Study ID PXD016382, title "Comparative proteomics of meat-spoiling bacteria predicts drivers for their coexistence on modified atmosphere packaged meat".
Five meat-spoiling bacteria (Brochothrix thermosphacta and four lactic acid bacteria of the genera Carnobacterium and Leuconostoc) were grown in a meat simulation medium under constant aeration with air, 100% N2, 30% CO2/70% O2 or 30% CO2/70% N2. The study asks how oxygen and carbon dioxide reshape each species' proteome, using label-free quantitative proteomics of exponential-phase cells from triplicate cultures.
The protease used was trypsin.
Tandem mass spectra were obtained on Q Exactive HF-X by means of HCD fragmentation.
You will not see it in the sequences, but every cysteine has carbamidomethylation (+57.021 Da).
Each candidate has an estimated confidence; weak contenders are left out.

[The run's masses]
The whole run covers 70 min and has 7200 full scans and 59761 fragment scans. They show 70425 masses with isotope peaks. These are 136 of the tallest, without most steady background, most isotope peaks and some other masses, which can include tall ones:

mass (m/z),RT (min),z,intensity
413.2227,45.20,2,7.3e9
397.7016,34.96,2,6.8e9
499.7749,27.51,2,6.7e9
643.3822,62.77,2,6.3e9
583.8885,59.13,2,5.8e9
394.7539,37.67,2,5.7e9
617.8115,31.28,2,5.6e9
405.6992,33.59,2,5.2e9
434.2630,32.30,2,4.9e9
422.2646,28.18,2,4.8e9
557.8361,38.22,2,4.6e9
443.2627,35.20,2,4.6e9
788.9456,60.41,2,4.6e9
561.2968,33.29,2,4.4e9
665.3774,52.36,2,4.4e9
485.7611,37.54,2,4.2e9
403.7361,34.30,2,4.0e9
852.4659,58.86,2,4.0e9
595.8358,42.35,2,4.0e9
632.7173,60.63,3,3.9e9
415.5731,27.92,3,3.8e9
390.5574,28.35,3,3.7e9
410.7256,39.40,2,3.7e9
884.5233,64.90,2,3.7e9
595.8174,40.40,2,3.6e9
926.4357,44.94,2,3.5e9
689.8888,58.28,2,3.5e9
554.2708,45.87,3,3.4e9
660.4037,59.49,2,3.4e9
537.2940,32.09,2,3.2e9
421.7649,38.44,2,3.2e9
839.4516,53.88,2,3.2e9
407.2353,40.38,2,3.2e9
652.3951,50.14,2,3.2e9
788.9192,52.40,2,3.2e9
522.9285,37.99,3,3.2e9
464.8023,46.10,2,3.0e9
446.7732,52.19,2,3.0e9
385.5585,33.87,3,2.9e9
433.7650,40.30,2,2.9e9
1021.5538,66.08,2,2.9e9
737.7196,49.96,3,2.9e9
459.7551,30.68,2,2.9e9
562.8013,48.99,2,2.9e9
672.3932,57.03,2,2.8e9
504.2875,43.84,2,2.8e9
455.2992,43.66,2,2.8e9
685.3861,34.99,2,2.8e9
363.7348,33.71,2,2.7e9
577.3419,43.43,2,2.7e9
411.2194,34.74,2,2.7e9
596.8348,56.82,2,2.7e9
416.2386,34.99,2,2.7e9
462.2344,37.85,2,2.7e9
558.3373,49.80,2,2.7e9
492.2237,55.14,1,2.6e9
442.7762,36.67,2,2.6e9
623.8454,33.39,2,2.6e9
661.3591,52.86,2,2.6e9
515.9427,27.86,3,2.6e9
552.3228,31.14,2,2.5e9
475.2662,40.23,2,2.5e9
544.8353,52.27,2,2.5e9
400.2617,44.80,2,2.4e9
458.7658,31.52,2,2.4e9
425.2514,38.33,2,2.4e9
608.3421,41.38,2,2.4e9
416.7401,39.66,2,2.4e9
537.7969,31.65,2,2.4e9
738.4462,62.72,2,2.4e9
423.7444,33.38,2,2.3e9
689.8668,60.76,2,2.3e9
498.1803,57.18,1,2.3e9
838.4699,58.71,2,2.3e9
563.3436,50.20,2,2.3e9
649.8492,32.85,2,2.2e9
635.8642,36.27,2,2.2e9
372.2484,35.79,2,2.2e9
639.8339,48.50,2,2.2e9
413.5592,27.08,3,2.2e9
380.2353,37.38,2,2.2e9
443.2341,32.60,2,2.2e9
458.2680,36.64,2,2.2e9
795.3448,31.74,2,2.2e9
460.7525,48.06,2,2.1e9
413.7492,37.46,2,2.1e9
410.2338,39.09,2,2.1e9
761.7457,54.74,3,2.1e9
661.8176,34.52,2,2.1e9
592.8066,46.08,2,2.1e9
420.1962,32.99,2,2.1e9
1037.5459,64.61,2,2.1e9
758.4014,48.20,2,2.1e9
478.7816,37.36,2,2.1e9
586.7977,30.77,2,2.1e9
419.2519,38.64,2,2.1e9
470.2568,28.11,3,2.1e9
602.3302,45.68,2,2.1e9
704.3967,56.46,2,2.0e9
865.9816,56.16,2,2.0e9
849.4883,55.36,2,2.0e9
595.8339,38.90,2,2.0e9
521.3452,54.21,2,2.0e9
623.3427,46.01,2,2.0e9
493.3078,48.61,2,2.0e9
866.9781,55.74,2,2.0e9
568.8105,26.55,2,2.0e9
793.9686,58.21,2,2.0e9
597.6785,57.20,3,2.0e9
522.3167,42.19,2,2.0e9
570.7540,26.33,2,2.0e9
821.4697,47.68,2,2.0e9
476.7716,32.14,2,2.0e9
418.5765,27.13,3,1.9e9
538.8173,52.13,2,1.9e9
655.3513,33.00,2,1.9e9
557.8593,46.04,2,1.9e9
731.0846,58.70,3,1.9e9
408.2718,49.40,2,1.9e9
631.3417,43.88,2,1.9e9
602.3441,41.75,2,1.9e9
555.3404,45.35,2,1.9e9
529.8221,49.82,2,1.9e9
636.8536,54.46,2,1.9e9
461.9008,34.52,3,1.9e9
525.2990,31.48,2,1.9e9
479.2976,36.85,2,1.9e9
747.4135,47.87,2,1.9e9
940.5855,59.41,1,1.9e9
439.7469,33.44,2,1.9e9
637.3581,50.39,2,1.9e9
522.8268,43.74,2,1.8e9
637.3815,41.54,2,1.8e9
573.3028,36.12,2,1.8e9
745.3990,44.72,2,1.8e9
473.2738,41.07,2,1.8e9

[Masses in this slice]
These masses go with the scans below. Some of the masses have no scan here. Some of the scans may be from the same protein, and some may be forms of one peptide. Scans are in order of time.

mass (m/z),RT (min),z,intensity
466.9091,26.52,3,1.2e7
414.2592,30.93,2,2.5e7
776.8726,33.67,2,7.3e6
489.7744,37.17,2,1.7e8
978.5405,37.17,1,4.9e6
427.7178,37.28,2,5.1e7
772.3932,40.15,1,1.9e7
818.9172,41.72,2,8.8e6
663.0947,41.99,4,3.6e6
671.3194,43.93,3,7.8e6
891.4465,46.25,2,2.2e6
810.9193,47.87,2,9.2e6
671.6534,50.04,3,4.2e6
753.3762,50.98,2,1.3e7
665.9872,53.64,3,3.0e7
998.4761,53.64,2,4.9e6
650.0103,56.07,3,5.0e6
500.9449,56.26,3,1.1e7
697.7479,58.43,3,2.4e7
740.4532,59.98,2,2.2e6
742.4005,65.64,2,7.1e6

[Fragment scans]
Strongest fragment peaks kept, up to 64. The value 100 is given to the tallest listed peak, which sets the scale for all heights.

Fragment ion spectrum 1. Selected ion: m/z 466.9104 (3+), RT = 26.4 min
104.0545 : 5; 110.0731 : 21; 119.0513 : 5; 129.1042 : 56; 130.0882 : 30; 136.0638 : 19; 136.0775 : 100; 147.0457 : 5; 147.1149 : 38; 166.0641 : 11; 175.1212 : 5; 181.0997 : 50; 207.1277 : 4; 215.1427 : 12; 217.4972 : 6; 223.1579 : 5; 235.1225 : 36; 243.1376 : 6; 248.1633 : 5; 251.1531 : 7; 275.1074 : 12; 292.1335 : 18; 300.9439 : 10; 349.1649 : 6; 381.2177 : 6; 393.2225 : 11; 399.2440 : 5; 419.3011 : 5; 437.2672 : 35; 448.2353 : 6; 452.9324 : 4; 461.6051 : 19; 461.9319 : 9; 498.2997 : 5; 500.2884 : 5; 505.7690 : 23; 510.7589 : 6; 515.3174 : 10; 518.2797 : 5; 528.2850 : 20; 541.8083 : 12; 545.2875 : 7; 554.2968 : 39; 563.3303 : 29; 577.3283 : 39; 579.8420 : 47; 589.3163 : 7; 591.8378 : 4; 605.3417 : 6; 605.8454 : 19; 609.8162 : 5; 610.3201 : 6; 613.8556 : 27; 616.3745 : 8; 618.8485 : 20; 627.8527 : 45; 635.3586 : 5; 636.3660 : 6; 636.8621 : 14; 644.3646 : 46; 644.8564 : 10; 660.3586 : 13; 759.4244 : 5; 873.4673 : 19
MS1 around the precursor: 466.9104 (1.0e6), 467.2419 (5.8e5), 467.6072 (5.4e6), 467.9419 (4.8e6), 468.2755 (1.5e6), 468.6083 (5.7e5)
Peak annotations:
147.1149: y1
381.2177: y3
518.2797: y4
589.3163: y5
660.3586: y6
759.4244: y7
873.4673: y8
505.7690: y9(2+)
554.2968: y10(2+)
292.1335: b2
129.1042: y1-H2O
130.0882: y1-NH3
545.2875: y10-H2O(2+)
609.8162: y11-NH3(2+)
275.1074: b2-NH3
349.1649: int. PHN
448.2353: int. PHNV
110.0731: imm H
136.0775: imm Y
610.3201: y11-NH3(2+) 13C
Call: YQPHNVAAHSFK, secure

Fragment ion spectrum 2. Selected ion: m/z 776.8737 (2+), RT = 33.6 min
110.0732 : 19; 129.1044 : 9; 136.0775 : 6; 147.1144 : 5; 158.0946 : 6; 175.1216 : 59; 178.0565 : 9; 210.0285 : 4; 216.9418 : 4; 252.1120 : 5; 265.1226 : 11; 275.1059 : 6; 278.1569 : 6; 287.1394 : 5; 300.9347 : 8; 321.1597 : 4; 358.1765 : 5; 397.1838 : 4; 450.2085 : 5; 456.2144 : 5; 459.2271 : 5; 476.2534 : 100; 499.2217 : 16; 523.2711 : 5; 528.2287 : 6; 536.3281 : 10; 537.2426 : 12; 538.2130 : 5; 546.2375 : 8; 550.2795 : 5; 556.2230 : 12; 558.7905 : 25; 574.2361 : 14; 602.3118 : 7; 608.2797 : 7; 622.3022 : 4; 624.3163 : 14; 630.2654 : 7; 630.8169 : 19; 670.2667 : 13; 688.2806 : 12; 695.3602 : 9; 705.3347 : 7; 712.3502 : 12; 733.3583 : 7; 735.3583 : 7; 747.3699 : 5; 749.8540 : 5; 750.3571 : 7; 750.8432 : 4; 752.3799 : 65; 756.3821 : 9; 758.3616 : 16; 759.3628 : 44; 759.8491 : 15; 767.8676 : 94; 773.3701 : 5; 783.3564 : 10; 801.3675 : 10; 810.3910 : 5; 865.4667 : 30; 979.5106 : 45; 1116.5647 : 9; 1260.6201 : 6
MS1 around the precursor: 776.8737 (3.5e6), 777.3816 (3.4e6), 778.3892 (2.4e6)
Peak annotations:
175.1216: y1
523.2711: y4
624.3163: y5
695.3602: y6
752.3799: y7
865.4667: y8
979.5106: y9
1116.5647: y10
558.7905: y10(2+)
602.3118: y11(2+)
1260.6201: y12
630.8169: y12(2+)
712.3502: y13(2+)
574.2361: b5
688.2806: b6
801.3675: b7
158.0946: y1-NH3
735.3583: y7-NH3
550.2795: y10-NH3(2+)
622.3022: y12-NH3(2+)
275.1059: b2-H2O
556.2230: b5-H2O
670.2667: b6-H2O
783.3564: b7-H2O
456.2144: b9-H2O(2+)
265.1226: a2
546.2375: a5
773.3701: a7
767.8676: precursor-H2O(2+)
252.1120: int. HN
287.1394: int. ATN
450.2085: int. TNSF
110.0732: imm H
136.0775: imm Y
Call: EYGSHNLGATNSFR, secure

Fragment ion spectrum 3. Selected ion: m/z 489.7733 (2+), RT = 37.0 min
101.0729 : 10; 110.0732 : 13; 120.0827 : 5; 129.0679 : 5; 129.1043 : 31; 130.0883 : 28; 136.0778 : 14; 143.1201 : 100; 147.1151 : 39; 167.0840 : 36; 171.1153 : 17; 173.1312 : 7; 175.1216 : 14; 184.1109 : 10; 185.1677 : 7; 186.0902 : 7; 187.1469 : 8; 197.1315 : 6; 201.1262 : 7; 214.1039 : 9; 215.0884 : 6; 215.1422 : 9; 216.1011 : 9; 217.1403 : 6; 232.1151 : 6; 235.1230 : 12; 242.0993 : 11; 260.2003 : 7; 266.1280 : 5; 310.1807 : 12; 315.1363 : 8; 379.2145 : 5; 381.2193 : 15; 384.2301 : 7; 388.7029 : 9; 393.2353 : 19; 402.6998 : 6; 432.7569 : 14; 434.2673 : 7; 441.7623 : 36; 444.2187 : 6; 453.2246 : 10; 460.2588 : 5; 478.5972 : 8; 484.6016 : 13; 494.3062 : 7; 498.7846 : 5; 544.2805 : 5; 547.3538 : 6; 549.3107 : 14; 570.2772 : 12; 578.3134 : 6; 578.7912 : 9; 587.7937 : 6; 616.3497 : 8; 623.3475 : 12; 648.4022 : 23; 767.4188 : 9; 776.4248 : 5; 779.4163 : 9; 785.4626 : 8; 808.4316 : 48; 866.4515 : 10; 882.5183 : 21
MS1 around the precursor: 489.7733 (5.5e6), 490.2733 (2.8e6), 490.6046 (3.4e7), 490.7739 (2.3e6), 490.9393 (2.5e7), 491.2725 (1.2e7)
Peak annotations:
147.1151: y1
310.1807: y2
381.2193: y3
494.3062: y4
623.3475: y5
808.4316: y7
171.1153: b2
129.1043: y1-H2O
130.0883: y1-NH3
143.1201: a2
315.1363: int. GQE
101.0729: imm Q
136.0778: imm Y
Call: GIGQEIAYK, secure
Another precursor seems to contribute: QMITNPHTISSIK, charge 3, m/z 490.60; its peaks: y2 260.2003, y4 434.2673, y5 547.3538, y6 648.4022, y7 785.4626, y8 882.5183

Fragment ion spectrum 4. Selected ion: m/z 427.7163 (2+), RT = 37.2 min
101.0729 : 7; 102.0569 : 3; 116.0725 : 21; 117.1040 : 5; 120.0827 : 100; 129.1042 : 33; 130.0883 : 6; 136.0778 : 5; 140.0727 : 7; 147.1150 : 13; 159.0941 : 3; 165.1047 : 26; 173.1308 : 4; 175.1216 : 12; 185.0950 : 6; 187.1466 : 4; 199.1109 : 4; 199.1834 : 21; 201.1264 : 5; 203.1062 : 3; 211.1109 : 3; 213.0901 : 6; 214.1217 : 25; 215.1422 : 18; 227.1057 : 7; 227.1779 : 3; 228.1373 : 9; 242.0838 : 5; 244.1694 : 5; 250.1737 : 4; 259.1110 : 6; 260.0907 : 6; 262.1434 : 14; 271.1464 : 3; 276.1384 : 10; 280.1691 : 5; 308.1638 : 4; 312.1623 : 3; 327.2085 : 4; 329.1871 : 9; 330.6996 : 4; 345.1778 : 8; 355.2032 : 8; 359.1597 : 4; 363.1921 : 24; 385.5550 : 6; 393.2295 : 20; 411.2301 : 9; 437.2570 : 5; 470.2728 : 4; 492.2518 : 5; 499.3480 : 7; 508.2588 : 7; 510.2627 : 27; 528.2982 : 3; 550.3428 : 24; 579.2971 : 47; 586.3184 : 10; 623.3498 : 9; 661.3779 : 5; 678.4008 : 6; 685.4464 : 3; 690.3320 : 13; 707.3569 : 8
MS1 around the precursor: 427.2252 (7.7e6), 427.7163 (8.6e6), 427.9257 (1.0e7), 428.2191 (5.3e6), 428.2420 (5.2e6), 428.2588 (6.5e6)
Peak annotations:
175.1216: y1
393.2295: y3
508.2588: y4
579.2971: y5
707.3569: y6
276.1384: b2
690.3320: y6-NH3
345.1778: y6-H2O(2+)
259.1110: b2-NH3
101.0729: imm Q
120.0827: imm F
Call: FQADFAR, secure

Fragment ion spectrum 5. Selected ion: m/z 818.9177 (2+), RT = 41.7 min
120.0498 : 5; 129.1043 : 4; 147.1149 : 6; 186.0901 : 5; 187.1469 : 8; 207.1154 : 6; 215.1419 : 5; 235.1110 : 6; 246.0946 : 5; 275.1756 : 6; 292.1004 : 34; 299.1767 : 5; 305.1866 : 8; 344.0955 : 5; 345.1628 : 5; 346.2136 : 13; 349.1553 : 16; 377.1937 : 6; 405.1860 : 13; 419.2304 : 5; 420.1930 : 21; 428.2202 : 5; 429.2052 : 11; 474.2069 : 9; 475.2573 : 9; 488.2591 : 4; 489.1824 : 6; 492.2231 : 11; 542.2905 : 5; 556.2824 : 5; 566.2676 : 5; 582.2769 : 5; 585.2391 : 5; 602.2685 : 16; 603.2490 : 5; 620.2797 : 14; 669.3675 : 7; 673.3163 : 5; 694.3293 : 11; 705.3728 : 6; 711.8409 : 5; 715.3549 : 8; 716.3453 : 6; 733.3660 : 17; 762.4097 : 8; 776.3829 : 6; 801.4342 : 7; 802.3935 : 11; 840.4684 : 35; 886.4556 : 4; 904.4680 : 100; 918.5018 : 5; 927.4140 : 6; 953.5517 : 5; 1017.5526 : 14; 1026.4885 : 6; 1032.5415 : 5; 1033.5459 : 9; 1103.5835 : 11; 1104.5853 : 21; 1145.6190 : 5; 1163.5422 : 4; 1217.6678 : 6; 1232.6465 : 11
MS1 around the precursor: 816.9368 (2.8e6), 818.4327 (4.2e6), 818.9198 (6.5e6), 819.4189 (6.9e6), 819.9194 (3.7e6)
Peak annotations:
147.1149: y1
419.2304: y4
566.2676: y5
694.3293: y7
904.4680: y9
1017.5526: y10
1145.6190: y11
1232.6465: y12
292.1004: b3
405.1860: b4
492.2231: b5
620.2797: b6
733.3660: b7
129.1043: y1-H2O
840.4684: y9-CH4SO
886.4556: y9-H2O
953.5517: y10-CH4SO
428.2202: b5-CH4SO
474.2069: b5-H2O
556.2824: b6-CH4SO
602.2685: b6-H2O
603.2490: b6-NH3
669.3675: b7-CH4SO
715.3549: b7-H2O
716.3453: b7-NH3
377.1937: a4
705.3728: a7
Call: SGM[Oxidation]LSQIPLGAM[Oxidation]GNTK, secure
Another precursor seems to contribute: AYNAIANGVGETAVSAK, charge 2, m/z 818.42; its peaks: b2 235.1110, y3 305.1866, b3 349.1553, b4 420.1930, y8 762.4097, y10 918.5018, y11 1032.5415, y12 1103.5835

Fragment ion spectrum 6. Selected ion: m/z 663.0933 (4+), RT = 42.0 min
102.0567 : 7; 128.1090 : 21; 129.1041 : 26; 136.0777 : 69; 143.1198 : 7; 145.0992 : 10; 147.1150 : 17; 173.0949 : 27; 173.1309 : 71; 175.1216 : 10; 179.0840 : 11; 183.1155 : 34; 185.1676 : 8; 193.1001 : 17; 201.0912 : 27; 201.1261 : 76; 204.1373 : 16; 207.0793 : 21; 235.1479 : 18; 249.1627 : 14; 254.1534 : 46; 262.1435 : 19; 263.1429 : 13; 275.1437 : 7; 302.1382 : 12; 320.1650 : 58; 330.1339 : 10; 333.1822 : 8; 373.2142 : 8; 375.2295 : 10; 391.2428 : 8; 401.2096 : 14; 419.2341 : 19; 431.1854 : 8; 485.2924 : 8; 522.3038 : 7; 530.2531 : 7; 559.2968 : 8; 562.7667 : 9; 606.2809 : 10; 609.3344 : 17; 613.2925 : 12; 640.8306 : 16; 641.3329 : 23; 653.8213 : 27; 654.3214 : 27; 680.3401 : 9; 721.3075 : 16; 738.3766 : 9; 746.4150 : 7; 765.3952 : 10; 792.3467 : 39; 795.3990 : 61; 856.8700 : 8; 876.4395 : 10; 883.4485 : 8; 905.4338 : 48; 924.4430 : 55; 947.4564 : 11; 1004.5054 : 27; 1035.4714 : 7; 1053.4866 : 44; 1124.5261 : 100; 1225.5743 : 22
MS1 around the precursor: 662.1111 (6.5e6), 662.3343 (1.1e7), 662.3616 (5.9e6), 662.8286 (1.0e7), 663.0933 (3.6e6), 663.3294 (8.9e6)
Peak annotations: -
Call: unassigned

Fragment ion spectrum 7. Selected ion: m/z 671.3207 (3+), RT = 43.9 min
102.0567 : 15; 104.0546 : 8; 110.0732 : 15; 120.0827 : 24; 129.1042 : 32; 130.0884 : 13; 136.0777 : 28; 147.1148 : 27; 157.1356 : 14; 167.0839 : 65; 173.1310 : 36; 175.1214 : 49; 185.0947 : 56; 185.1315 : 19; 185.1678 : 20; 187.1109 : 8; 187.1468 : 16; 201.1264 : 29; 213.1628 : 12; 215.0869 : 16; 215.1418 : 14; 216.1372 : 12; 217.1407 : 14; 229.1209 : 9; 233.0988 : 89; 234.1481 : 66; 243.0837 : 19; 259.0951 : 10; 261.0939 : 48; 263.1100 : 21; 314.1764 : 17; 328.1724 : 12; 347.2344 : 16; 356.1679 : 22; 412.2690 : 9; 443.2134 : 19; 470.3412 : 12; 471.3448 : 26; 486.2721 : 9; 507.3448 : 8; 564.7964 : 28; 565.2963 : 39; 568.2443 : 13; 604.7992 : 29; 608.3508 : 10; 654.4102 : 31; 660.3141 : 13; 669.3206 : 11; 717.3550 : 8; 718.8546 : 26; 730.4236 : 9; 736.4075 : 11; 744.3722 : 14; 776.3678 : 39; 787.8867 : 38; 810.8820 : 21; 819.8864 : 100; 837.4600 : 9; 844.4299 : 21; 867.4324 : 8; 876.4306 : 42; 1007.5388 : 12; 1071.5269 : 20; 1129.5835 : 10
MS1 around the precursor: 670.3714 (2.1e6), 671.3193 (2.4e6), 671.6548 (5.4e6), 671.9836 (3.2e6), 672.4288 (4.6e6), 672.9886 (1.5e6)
Peak annotations:
147.1148: y1
234.1481: y2
347.2344: y3
608.3508: y5
736.4075: y6
837.4600: y7
1071.5269: y9
604.7992: y10(2+)
669.3206: y11(2+)
718.8546: y12(2+)
776.3678: y13(2+)
819.8864: y14(2+)
876.4306: y15(2+)
261.0939: b2
129.1042: y1-H2O
130.0884: y1-NH3
216.1372: y2-H2O
660.3141: y11-H2O(2+)
744.3722: y13-CH4SO(2+)
787.8867: y14-CH4SO(2+)
810.8820: y14-H2O(2+)
844.4299: y15-CH4SO(2+)
867.4324: y15-H2O(2+)
243.0837: b2-H2O
356.1679: b3-H2O
102.0567: a1
233.0988: a2
173.1310: int. LS-CO
201.1264: int. LS
229.1209: int. VE
104.0546: imm M
110.0732: imm H
120.0827: imm F
Call: EMLSDVEHSM[Oxidation]TQNFISK, secure

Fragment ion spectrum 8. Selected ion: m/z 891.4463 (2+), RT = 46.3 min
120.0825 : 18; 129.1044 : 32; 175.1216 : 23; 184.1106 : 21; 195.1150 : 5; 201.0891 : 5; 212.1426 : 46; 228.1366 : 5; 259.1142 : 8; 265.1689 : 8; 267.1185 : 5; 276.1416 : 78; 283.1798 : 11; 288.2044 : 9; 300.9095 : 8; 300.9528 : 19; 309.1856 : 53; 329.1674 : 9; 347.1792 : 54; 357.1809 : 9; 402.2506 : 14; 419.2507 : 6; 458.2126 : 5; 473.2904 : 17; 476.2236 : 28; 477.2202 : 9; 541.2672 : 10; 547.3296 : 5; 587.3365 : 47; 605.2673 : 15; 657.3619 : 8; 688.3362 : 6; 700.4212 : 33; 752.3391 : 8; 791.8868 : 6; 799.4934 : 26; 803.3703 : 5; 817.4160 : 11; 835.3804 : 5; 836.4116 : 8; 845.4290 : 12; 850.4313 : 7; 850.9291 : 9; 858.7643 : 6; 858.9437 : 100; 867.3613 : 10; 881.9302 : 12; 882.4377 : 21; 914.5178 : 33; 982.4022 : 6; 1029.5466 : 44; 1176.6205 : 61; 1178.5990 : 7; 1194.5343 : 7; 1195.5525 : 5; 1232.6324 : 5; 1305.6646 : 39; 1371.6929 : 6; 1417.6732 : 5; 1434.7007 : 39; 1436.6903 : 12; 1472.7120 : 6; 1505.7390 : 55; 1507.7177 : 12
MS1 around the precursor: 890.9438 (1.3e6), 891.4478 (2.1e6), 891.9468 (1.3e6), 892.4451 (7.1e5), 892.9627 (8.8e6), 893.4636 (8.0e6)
Peak annotations:
175.1216: y1
288.2044: y2
402.2506: y3
473.2904: y4
587.3365: y5
700.4212: y6
799.4934: y7
914.5178: y8
1029.5466: y9
1176.6205: y10
1305.6646: y11
1434.7007: y12
1505.7390: y13
817.4160: y14(2+)
276.1416: b2
347.1792: b3
476.2236: b4
605.2673: b5
752.3391: b6
867.3613: b7
982.4022: b8
1194.5343: b10
1417.6732: y12-NH3
212.1426: b2-CH4SO
259.1142: b2-NH3
283.1798: b3-CH4SO
329.1674: b3-H2O
458.2126: b4-H2O
541.2672: b5-CH4SO
688.3362: b6-CH4SO
803.3703: b7-CH4SO
858.9437: precursor-CH4SO(2+)
881.9302: precursor-H2O(2+)
882.4377: precursor-NH3(2+)
201.0891: int. AE
228.1366: int. IN
120.0825: imm F
Call: M[Oxidation]KAEEFDDVINANLR at M+1, secure

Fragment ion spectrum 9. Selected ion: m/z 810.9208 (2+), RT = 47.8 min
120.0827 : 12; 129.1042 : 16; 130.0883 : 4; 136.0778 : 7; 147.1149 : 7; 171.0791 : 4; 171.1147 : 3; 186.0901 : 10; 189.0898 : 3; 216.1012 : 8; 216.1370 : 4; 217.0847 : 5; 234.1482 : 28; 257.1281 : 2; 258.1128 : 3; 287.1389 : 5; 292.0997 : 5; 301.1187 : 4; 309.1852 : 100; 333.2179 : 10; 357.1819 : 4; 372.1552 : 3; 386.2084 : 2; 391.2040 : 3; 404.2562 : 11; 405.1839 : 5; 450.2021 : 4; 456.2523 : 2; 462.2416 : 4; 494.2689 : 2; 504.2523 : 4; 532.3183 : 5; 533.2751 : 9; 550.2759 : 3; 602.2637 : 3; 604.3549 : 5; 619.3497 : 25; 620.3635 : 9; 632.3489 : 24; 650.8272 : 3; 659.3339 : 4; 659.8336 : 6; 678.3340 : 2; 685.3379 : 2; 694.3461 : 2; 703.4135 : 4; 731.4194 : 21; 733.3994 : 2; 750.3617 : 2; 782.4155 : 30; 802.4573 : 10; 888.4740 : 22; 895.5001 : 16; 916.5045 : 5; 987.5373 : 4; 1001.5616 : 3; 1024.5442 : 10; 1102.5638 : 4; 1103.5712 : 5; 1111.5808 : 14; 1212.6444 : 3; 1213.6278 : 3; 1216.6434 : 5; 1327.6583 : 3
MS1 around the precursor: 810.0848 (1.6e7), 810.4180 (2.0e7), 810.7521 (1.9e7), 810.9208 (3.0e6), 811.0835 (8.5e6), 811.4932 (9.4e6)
Compared with scan 5, this peptide measures about 15.99 Da lighter. Shared peaks include scan 5's b3, b4 and y1. Shifted by that mass: scan 5's y5 to 550.2759, y7 to 678.3340, y9 to 888.4740, y10 to 1001.5616, y12 to 1216.6434.
Peak annotations:
147.1149: y1
550.2759: y5
678.3340: y7
888.4740: y9
1001.5616: y10
1216.6434: y12
292.0997: b3
405.1839: b4
129.1042: y1-H2O
130.0883: y1-NH3
602.2637: b6-H2O
Call: SGM[Oxidation]LSQIPLGAMGNTK, probable
Another precursor seems to contribute: KFDAAVVANADNTSELYSQAVSK, charge 3, m/z 810.08; its peaks: y2 234.1482, y3 333.2179, b3 391.2040, y4 404.2562, b4 462.2416, y5 532.3183, y6 619.3497, b6 632.3489, b7 731.4194, y7 782.4155, b8 802.4573, y8 895.5001, b9 916.5045, b10 987.5373, y9 1024.5442, b11 1102.5638, y10 1111.5808

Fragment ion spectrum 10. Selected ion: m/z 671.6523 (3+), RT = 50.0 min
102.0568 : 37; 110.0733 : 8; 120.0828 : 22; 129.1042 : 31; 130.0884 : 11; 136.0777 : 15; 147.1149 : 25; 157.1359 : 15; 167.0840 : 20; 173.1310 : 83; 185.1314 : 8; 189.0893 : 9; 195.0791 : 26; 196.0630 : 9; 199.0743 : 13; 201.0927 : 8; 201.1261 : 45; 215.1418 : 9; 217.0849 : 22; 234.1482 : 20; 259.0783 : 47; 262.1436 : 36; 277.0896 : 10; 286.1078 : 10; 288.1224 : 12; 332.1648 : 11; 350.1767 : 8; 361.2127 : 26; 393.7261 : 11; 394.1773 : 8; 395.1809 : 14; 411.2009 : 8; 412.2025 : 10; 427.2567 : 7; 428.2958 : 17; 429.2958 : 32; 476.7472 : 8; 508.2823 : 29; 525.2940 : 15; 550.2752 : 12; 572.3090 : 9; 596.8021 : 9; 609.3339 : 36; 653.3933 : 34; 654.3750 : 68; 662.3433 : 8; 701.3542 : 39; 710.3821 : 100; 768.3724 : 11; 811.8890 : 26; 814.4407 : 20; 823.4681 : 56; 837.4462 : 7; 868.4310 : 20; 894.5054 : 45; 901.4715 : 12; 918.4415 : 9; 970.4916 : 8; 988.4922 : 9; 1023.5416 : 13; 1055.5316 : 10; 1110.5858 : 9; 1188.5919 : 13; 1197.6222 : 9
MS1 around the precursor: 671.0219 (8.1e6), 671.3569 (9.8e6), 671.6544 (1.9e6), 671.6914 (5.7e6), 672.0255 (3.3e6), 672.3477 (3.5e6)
Peak annotations:
147.1149: y1
234.1482: y2
1055.5316: y9
596.8021: y10(2+)
768.3724: y13(2+)
811.8890: y14(2+)
868.4310: y15(2+)
277.0896: b2
129.1042: y1-H2O
130.0884: y1-NH3
259.0783: b2-H2O
102.0568: a1
110.0733: imm H
120.0828: imm F
Call: EM[Oxidation]LSDVEHSMTQNFISK at M+1, secure

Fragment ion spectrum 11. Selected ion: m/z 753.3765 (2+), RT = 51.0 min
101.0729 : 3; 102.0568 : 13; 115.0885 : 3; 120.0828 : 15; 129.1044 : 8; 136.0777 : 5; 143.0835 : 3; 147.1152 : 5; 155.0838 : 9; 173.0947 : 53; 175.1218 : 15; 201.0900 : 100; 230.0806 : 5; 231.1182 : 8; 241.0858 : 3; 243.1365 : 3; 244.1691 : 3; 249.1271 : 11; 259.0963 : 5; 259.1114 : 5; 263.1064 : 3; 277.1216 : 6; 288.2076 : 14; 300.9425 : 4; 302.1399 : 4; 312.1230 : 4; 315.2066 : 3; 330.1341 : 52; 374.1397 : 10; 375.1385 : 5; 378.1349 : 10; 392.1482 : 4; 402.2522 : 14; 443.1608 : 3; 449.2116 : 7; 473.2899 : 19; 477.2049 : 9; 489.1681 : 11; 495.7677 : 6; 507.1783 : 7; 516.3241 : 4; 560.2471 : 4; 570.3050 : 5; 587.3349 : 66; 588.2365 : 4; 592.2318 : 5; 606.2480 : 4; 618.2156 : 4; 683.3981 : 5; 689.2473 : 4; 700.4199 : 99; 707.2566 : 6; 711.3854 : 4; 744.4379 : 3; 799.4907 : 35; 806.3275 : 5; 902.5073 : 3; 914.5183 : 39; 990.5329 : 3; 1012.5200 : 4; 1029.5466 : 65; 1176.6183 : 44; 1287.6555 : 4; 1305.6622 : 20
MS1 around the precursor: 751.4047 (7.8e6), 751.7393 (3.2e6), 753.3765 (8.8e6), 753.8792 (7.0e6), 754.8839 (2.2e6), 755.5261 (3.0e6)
Peak annotations:
175.1218: y1
288.2076: y2
402.2522: y3
473.2899: y4
587.3349: y5
700.4199: y6
799.4907: y7
914.5183: y8
1029.5466: y9
1176.6183: y10
1305.6622: y11
201.0900: b2
330.1341: b3
477.2049: b4
592.2318: b5
707.2566: b6
806.3275: b7
570.3050: y5-NH3
683.3981: y6-NH3
1012.5200: y9-NH3
1287.6555: y11-H2O
312.1230: b3-H2O
689.2473: b6-H2O
173.0947: a2
302.1399: a3
449.2116: a4
241.0858: int. EE-H2O
249.1271: int. EF-CO
259.0963: int. EE
259.1114: int. EF-H2O
263.1064: int. FD
277.1216: int. EF
374.1397: int. EFD-H2O
378.1349: int. FDD
392.1482: int. EFD
507.1783: int. EFDD
102.0568: imm E
120.0828: imm F
Call: AEEFDDVINANLR, secure

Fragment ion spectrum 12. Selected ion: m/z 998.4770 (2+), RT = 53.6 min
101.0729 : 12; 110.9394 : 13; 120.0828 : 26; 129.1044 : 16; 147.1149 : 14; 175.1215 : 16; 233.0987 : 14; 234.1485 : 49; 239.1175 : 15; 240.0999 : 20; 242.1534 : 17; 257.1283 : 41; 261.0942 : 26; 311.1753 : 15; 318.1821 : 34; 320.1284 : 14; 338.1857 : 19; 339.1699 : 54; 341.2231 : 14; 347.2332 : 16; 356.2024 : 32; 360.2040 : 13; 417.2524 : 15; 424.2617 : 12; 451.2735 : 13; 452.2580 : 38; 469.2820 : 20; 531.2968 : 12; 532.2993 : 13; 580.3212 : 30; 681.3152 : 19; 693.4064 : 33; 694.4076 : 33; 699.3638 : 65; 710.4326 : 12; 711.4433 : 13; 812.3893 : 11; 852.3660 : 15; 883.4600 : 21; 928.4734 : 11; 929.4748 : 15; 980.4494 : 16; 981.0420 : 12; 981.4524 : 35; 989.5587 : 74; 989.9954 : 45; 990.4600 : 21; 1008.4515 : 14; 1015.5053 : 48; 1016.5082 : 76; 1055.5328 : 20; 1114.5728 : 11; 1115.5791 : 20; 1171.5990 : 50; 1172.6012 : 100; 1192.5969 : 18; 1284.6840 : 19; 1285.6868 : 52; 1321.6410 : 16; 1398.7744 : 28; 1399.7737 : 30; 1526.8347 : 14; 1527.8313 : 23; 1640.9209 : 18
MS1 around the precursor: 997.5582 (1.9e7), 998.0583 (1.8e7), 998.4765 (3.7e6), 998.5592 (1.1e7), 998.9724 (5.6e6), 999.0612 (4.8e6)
Against scan 7, the neutral mass is about 16.00 Da lighter. Shared peaks include that scan's b2, y1, y2 and y3. Shifted by that mass: scan 7's y9 to 1055.5328.
Peak annotations:
147.1149: y1
234.1485: y2
347.2332: y3
1055.5328: y9
1192.5969: y10
1321.6410: y11
261.0942: b2
129.1044: y1-H2O
233.0987: a2
101.0729: imm Q
120.0828: imm F
Call: EMLSDVEHSMTQNFISK, probable

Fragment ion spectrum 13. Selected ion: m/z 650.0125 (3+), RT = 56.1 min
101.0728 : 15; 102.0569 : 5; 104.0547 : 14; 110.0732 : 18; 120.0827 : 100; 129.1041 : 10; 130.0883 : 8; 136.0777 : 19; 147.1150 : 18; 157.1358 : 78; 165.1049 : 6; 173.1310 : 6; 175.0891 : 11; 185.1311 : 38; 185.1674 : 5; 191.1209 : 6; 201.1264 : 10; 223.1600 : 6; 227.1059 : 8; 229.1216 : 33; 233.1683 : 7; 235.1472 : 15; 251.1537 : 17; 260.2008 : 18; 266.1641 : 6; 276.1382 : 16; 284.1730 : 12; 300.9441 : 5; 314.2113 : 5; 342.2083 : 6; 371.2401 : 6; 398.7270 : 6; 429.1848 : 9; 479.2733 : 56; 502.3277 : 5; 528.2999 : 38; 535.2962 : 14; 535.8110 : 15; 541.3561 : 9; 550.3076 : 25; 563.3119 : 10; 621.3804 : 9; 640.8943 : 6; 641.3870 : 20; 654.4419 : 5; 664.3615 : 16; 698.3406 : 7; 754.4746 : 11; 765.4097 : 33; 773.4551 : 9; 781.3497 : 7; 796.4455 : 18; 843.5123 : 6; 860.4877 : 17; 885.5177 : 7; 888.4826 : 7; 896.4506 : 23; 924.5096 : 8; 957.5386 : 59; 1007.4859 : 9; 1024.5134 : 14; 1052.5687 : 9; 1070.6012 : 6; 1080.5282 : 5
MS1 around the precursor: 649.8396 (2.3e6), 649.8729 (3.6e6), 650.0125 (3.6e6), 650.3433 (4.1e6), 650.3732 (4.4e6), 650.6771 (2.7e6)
Peak annotations:
147.1150: y1
260.2008: y2
563.3119: y5
664.3615: y6
765.4097: y7
896.4506: y8
1024.5134: y9
251.1537: b2
550.3076: b5
796.4455: b7
398.7270: b7(2+)
924.5096: b8
1052.5687: b9
129.1041: y1-H2O
130.0883: y1-NH3
1007.4859: y9-NH3
223.1600: a2
101.0728: imm Q
102.0569: imm E
104.0547: imm M
110.0732: imm H
120.0827: imm F
Call: HLLGEVFQQMTTSSELK, secure

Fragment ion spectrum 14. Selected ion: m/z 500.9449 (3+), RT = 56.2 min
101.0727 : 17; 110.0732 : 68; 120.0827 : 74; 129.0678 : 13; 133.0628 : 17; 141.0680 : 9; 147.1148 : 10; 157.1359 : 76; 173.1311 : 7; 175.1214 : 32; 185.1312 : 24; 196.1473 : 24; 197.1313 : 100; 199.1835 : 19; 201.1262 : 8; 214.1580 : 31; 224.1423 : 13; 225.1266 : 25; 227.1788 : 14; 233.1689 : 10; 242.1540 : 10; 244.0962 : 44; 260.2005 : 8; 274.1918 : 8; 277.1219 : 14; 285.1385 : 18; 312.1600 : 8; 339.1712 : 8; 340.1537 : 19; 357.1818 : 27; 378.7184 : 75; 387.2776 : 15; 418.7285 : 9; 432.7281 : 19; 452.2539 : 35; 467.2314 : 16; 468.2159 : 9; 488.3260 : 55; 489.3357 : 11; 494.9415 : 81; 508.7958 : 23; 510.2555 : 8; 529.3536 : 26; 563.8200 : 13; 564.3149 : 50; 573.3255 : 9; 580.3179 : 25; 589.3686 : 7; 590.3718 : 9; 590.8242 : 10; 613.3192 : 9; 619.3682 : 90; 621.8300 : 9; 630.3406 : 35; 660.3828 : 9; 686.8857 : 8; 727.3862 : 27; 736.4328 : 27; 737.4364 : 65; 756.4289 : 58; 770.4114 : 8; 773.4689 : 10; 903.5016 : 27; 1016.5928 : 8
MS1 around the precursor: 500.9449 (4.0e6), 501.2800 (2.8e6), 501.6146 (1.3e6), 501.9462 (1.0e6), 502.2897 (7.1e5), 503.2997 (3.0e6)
Peak annotations:
175.1214: y1
274.1918: y2
387.2776: y3
488.3260: y4
619.3682: y5
756.4289: y6
378.7184: y6(2+)
903.5016: y7
452.2539: y7(2+)
1016.5928: y8
508.7958: y8(2+)
630.3406: y10(2+)
686.8857: y11(2+)
242.1540: b2
357.1818: b3
563.8200: y9-H2O(2+)
564.3149: y9-NH3(2+)
621.8300: y10-NH3(2+)
224.1423: b2-H2O
225.1266: b2-NH3
339.1712: b3-H2O
340.1537: b3-NH3
467.2314: b4-H2O
468.2159: b4-NH3
580.3179: b5-H2O
727.3862: b6-H2O
432.7281: b7-H2O(2+)
101.0727: a1
214.1580: a2
494.9415: precursor-H2O(3+)
244.0962: int. DQ
285.1385: int. FH
110.0732: imm H
120.0827: imm F
Call: QLDQLFHMTLVR, secure

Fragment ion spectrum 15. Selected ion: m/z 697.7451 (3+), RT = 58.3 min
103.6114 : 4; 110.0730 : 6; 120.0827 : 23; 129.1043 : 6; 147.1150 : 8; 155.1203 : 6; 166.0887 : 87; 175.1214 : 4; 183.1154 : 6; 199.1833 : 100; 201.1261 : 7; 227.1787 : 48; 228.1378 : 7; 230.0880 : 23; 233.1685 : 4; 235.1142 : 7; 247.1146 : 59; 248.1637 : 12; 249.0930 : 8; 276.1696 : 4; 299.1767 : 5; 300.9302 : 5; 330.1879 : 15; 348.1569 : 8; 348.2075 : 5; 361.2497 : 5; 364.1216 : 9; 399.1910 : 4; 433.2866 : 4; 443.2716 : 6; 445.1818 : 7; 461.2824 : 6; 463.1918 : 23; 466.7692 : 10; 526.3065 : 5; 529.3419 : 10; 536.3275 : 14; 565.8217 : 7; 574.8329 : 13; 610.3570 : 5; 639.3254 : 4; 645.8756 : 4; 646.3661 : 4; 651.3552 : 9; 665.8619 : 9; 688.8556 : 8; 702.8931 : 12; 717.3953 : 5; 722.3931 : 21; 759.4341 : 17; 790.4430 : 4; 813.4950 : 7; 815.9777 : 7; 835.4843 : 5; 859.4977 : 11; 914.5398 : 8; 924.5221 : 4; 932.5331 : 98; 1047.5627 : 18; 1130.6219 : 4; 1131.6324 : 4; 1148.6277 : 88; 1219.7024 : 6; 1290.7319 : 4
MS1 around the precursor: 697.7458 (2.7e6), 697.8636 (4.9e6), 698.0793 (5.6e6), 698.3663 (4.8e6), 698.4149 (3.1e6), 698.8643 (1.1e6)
Peak annotations:
147.1150: y1
248.1637: y2
361.2497: y3
529.3419: y5
813.4950: y8
914.5398: y9
526.3065: y10(2+)
574.8329: y11(2+)
1219.7024: y12
610.3570: y12(2+)
1290.7319: y13
645.8756: y13(2+)
702.8931: y14(2+)
759.4341: y15(2+)
815.9777: y16(2+)
859.4977: y17(2+)
227.1787: b2
461.2824: b4
129.1043: y1-H2O
1131.6324: y11-NH3
565.8217: y11-H2O(2+)
924.5221: y18-NH3(2+)
443.2716: b4-H2O
199.1833: a2
433.2866: a4
183.1154: int. SL-H2O
201.1261: int. SL
228.1378: int. LN
299.1767: int. LNA
110.0730: imm H
120.0827: imm F
Call: LIFSLLNAAPHTGLNPALTK, secure
Another precursor seems to contribute: VM[Oxidation]TDPIADFLTR, charge 2, m/z 697.86; its peaks: y1 175.1214, b2 247.1146, y2 276.1696, b4 463.1918, y4 536.3275, y5 651.3552, y6 722.3931, y7 835.4843, y8 932.5331, y9 1047.5627

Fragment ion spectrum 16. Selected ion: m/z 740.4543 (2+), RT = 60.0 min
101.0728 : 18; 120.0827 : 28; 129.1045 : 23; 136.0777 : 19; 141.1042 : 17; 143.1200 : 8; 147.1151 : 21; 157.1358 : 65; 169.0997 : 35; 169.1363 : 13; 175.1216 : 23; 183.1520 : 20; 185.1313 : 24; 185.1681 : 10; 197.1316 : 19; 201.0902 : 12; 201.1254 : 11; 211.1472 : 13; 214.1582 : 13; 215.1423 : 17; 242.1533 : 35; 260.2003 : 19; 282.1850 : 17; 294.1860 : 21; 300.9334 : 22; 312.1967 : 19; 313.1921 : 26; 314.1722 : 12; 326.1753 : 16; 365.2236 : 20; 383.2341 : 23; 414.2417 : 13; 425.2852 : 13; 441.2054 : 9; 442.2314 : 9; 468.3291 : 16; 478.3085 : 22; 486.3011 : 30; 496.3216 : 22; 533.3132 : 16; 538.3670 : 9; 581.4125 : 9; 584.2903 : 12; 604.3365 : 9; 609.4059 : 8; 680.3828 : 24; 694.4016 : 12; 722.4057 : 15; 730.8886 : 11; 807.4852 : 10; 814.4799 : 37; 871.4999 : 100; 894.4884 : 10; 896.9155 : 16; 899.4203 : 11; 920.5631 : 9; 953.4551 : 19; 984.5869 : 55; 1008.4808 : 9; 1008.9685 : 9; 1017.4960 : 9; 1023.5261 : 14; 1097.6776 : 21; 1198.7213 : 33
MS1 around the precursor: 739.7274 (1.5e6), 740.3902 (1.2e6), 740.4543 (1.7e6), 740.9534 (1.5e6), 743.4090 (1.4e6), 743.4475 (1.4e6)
Peak annotations:
147.1151: y1
260.2003: y2
604.3365: y5
814.4799: y7
871.4999: y8
984.5869: y9
1097.6776: y10
1198.7213: y11
169.0997: b2
282.1850: b3
383.2341: b4
496.3216: b5
609.4059: b6
129.1045: y1-H2O
365.2236: b4-H2O
478.3085: b5-H2O
141.1042: a2
581.4125: a6
294.1860: int. PIT-H2O
312.1967: int. PIT
425.2852: int. PITL
538.3670: int. PITLL
Call: APITLLGPLTNEIK, secure

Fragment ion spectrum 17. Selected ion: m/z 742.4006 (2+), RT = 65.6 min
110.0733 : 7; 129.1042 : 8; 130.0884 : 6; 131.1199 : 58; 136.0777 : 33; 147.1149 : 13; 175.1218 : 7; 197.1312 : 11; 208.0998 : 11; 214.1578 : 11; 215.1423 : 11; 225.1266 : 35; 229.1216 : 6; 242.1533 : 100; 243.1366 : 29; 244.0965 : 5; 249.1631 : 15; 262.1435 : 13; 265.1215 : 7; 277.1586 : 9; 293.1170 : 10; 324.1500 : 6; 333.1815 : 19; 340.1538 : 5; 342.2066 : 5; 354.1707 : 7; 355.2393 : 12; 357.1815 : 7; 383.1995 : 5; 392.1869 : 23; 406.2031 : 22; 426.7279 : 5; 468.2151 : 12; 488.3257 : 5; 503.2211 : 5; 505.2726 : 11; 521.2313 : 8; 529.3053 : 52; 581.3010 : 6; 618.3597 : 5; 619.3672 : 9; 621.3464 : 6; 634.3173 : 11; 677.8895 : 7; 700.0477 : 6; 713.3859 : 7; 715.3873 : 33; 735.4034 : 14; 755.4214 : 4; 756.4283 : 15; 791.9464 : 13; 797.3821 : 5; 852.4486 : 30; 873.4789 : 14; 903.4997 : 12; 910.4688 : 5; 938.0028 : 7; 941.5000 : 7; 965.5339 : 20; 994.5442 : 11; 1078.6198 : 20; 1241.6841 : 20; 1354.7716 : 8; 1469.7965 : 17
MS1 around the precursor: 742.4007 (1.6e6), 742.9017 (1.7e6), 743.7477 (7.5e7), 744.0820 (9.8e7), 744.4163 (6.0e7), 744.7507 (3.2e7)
Compared with scan 14, this peptide measures about 17.03 Da lighter. Recurring here: scan 14's y1, y4, y5, y6 and y7. Moved by the same mass: scan 14's b2 to 225.1266, b3 to 340.1538.
Peak annotations:
175.1218: y1
488.3257: y4
619.3672: y5
756.4283: y6
903.4997: y7
225.1266: b2
340.1538: b3
468.2151: b4
581.3010: b5
208.0998: b2-NH3
197.1312: a2
110.0733: imm H
Call: [Gln->pyro-Glu]-QLDQLFHMTLVR, probable

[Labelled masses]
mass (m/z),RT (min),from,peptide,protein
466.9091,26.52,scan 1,YQPHNVAAHSFK,Putative nucleotidase (HD domain protein) (A0A2X0RJJ1)
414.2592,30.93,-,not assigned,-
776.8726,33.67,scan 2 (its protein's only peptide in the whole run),EYGSHNLGATNSFR,plsY (rests on one peptide)
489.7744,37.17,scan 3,GIGQEIAYK,fabG
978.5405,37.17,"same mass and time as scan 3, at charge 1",GIGQEIAYK,fabG
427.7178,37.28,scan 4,FQADFAR,Putative nucleotidase (HD domain protein) (A0A2X0RJJ1)
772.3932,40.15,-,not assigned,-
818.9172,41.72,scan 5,SGM[Oxidation]LSQIPLGAM[Oxidation]GNTK,fabG
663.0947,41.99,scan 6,not assigned,-
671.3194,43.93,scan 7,EMLSDVEHSM[Oxidation]TQNFISK,Putative nucleotidase (HD domain protein) (A0A2X0RJJ1)
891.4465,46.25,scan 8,M[Oxidation]KAEEFDDVINANLR at M+1,fabG
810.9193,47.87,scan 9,SGM[Oxidation]LSQIPLGAMGNTK,fabG
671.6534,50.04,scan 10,EM[Oxidation]LSDVEHSMTQNFISK at M+1,Putative nucleotidase (HD domain protein) (A0A2X0RJJ1)
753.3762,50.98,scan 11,AEEFDDVINANLR,fabG
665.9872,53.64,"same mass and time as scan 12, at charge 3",EMLSDVEHSMTQNFISK,Putative nucleotidase (HD domain protein) (A0A2X0RJJ1)
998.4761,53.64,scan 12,EMLSDVEHSMTQNFISK,Putative nucleotidase (HD domain protein) (A0A2X0RJJ1)
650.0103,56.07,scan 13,HLLGEVFQQMTTSSELK,Uncharacterized protein (A0A1D2JQY4)
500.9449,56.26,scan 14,QLDQLFHMTLVR,Uncharacterized protein (A0A1D2JQY4)
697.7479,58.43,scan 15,LIFSLLNAAPHTGLNPALTK,Uncharacterized protein (A0A1D2JQY4)
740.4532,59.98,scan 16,APITLLGPLTNEIK,Anion ABC transporter (Permease)-Major facilitator superfamily MFS_1 transporter (A0A1D2KVI3)
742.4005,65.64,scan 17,[Gln->pyro-Glu]-QLDQLFHMTLVR,Uncharacterized protein (A0A1D2JQY4)

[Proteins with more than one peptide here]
- Scans 1, 4, 7, 10 and 12: 3 peptides of Putative nucleotidase (HD domain protein) (BTBSAS_70080, A0A2X0RJJ1). These scans cover residues 25-36, 90-106 and 112-118 of its 214 residues.
- Scans 3, 5, 8, 9 and 11: 4 peptides of 3-oxoacyl-[acyl-carrier-protein] reductase (fabG, A0A1D2K7E9). These scans cover residues 16-24, 103-117 and 203-218 of its 248 residues.
- Scans 13, 14, 15 and 17: 3 peptides of Uncharacterized protein (BTBSAS_30036, A0A1D2JQY4). These scans cover residues 142-153, 174-193 and 251-267 of its 328 residues.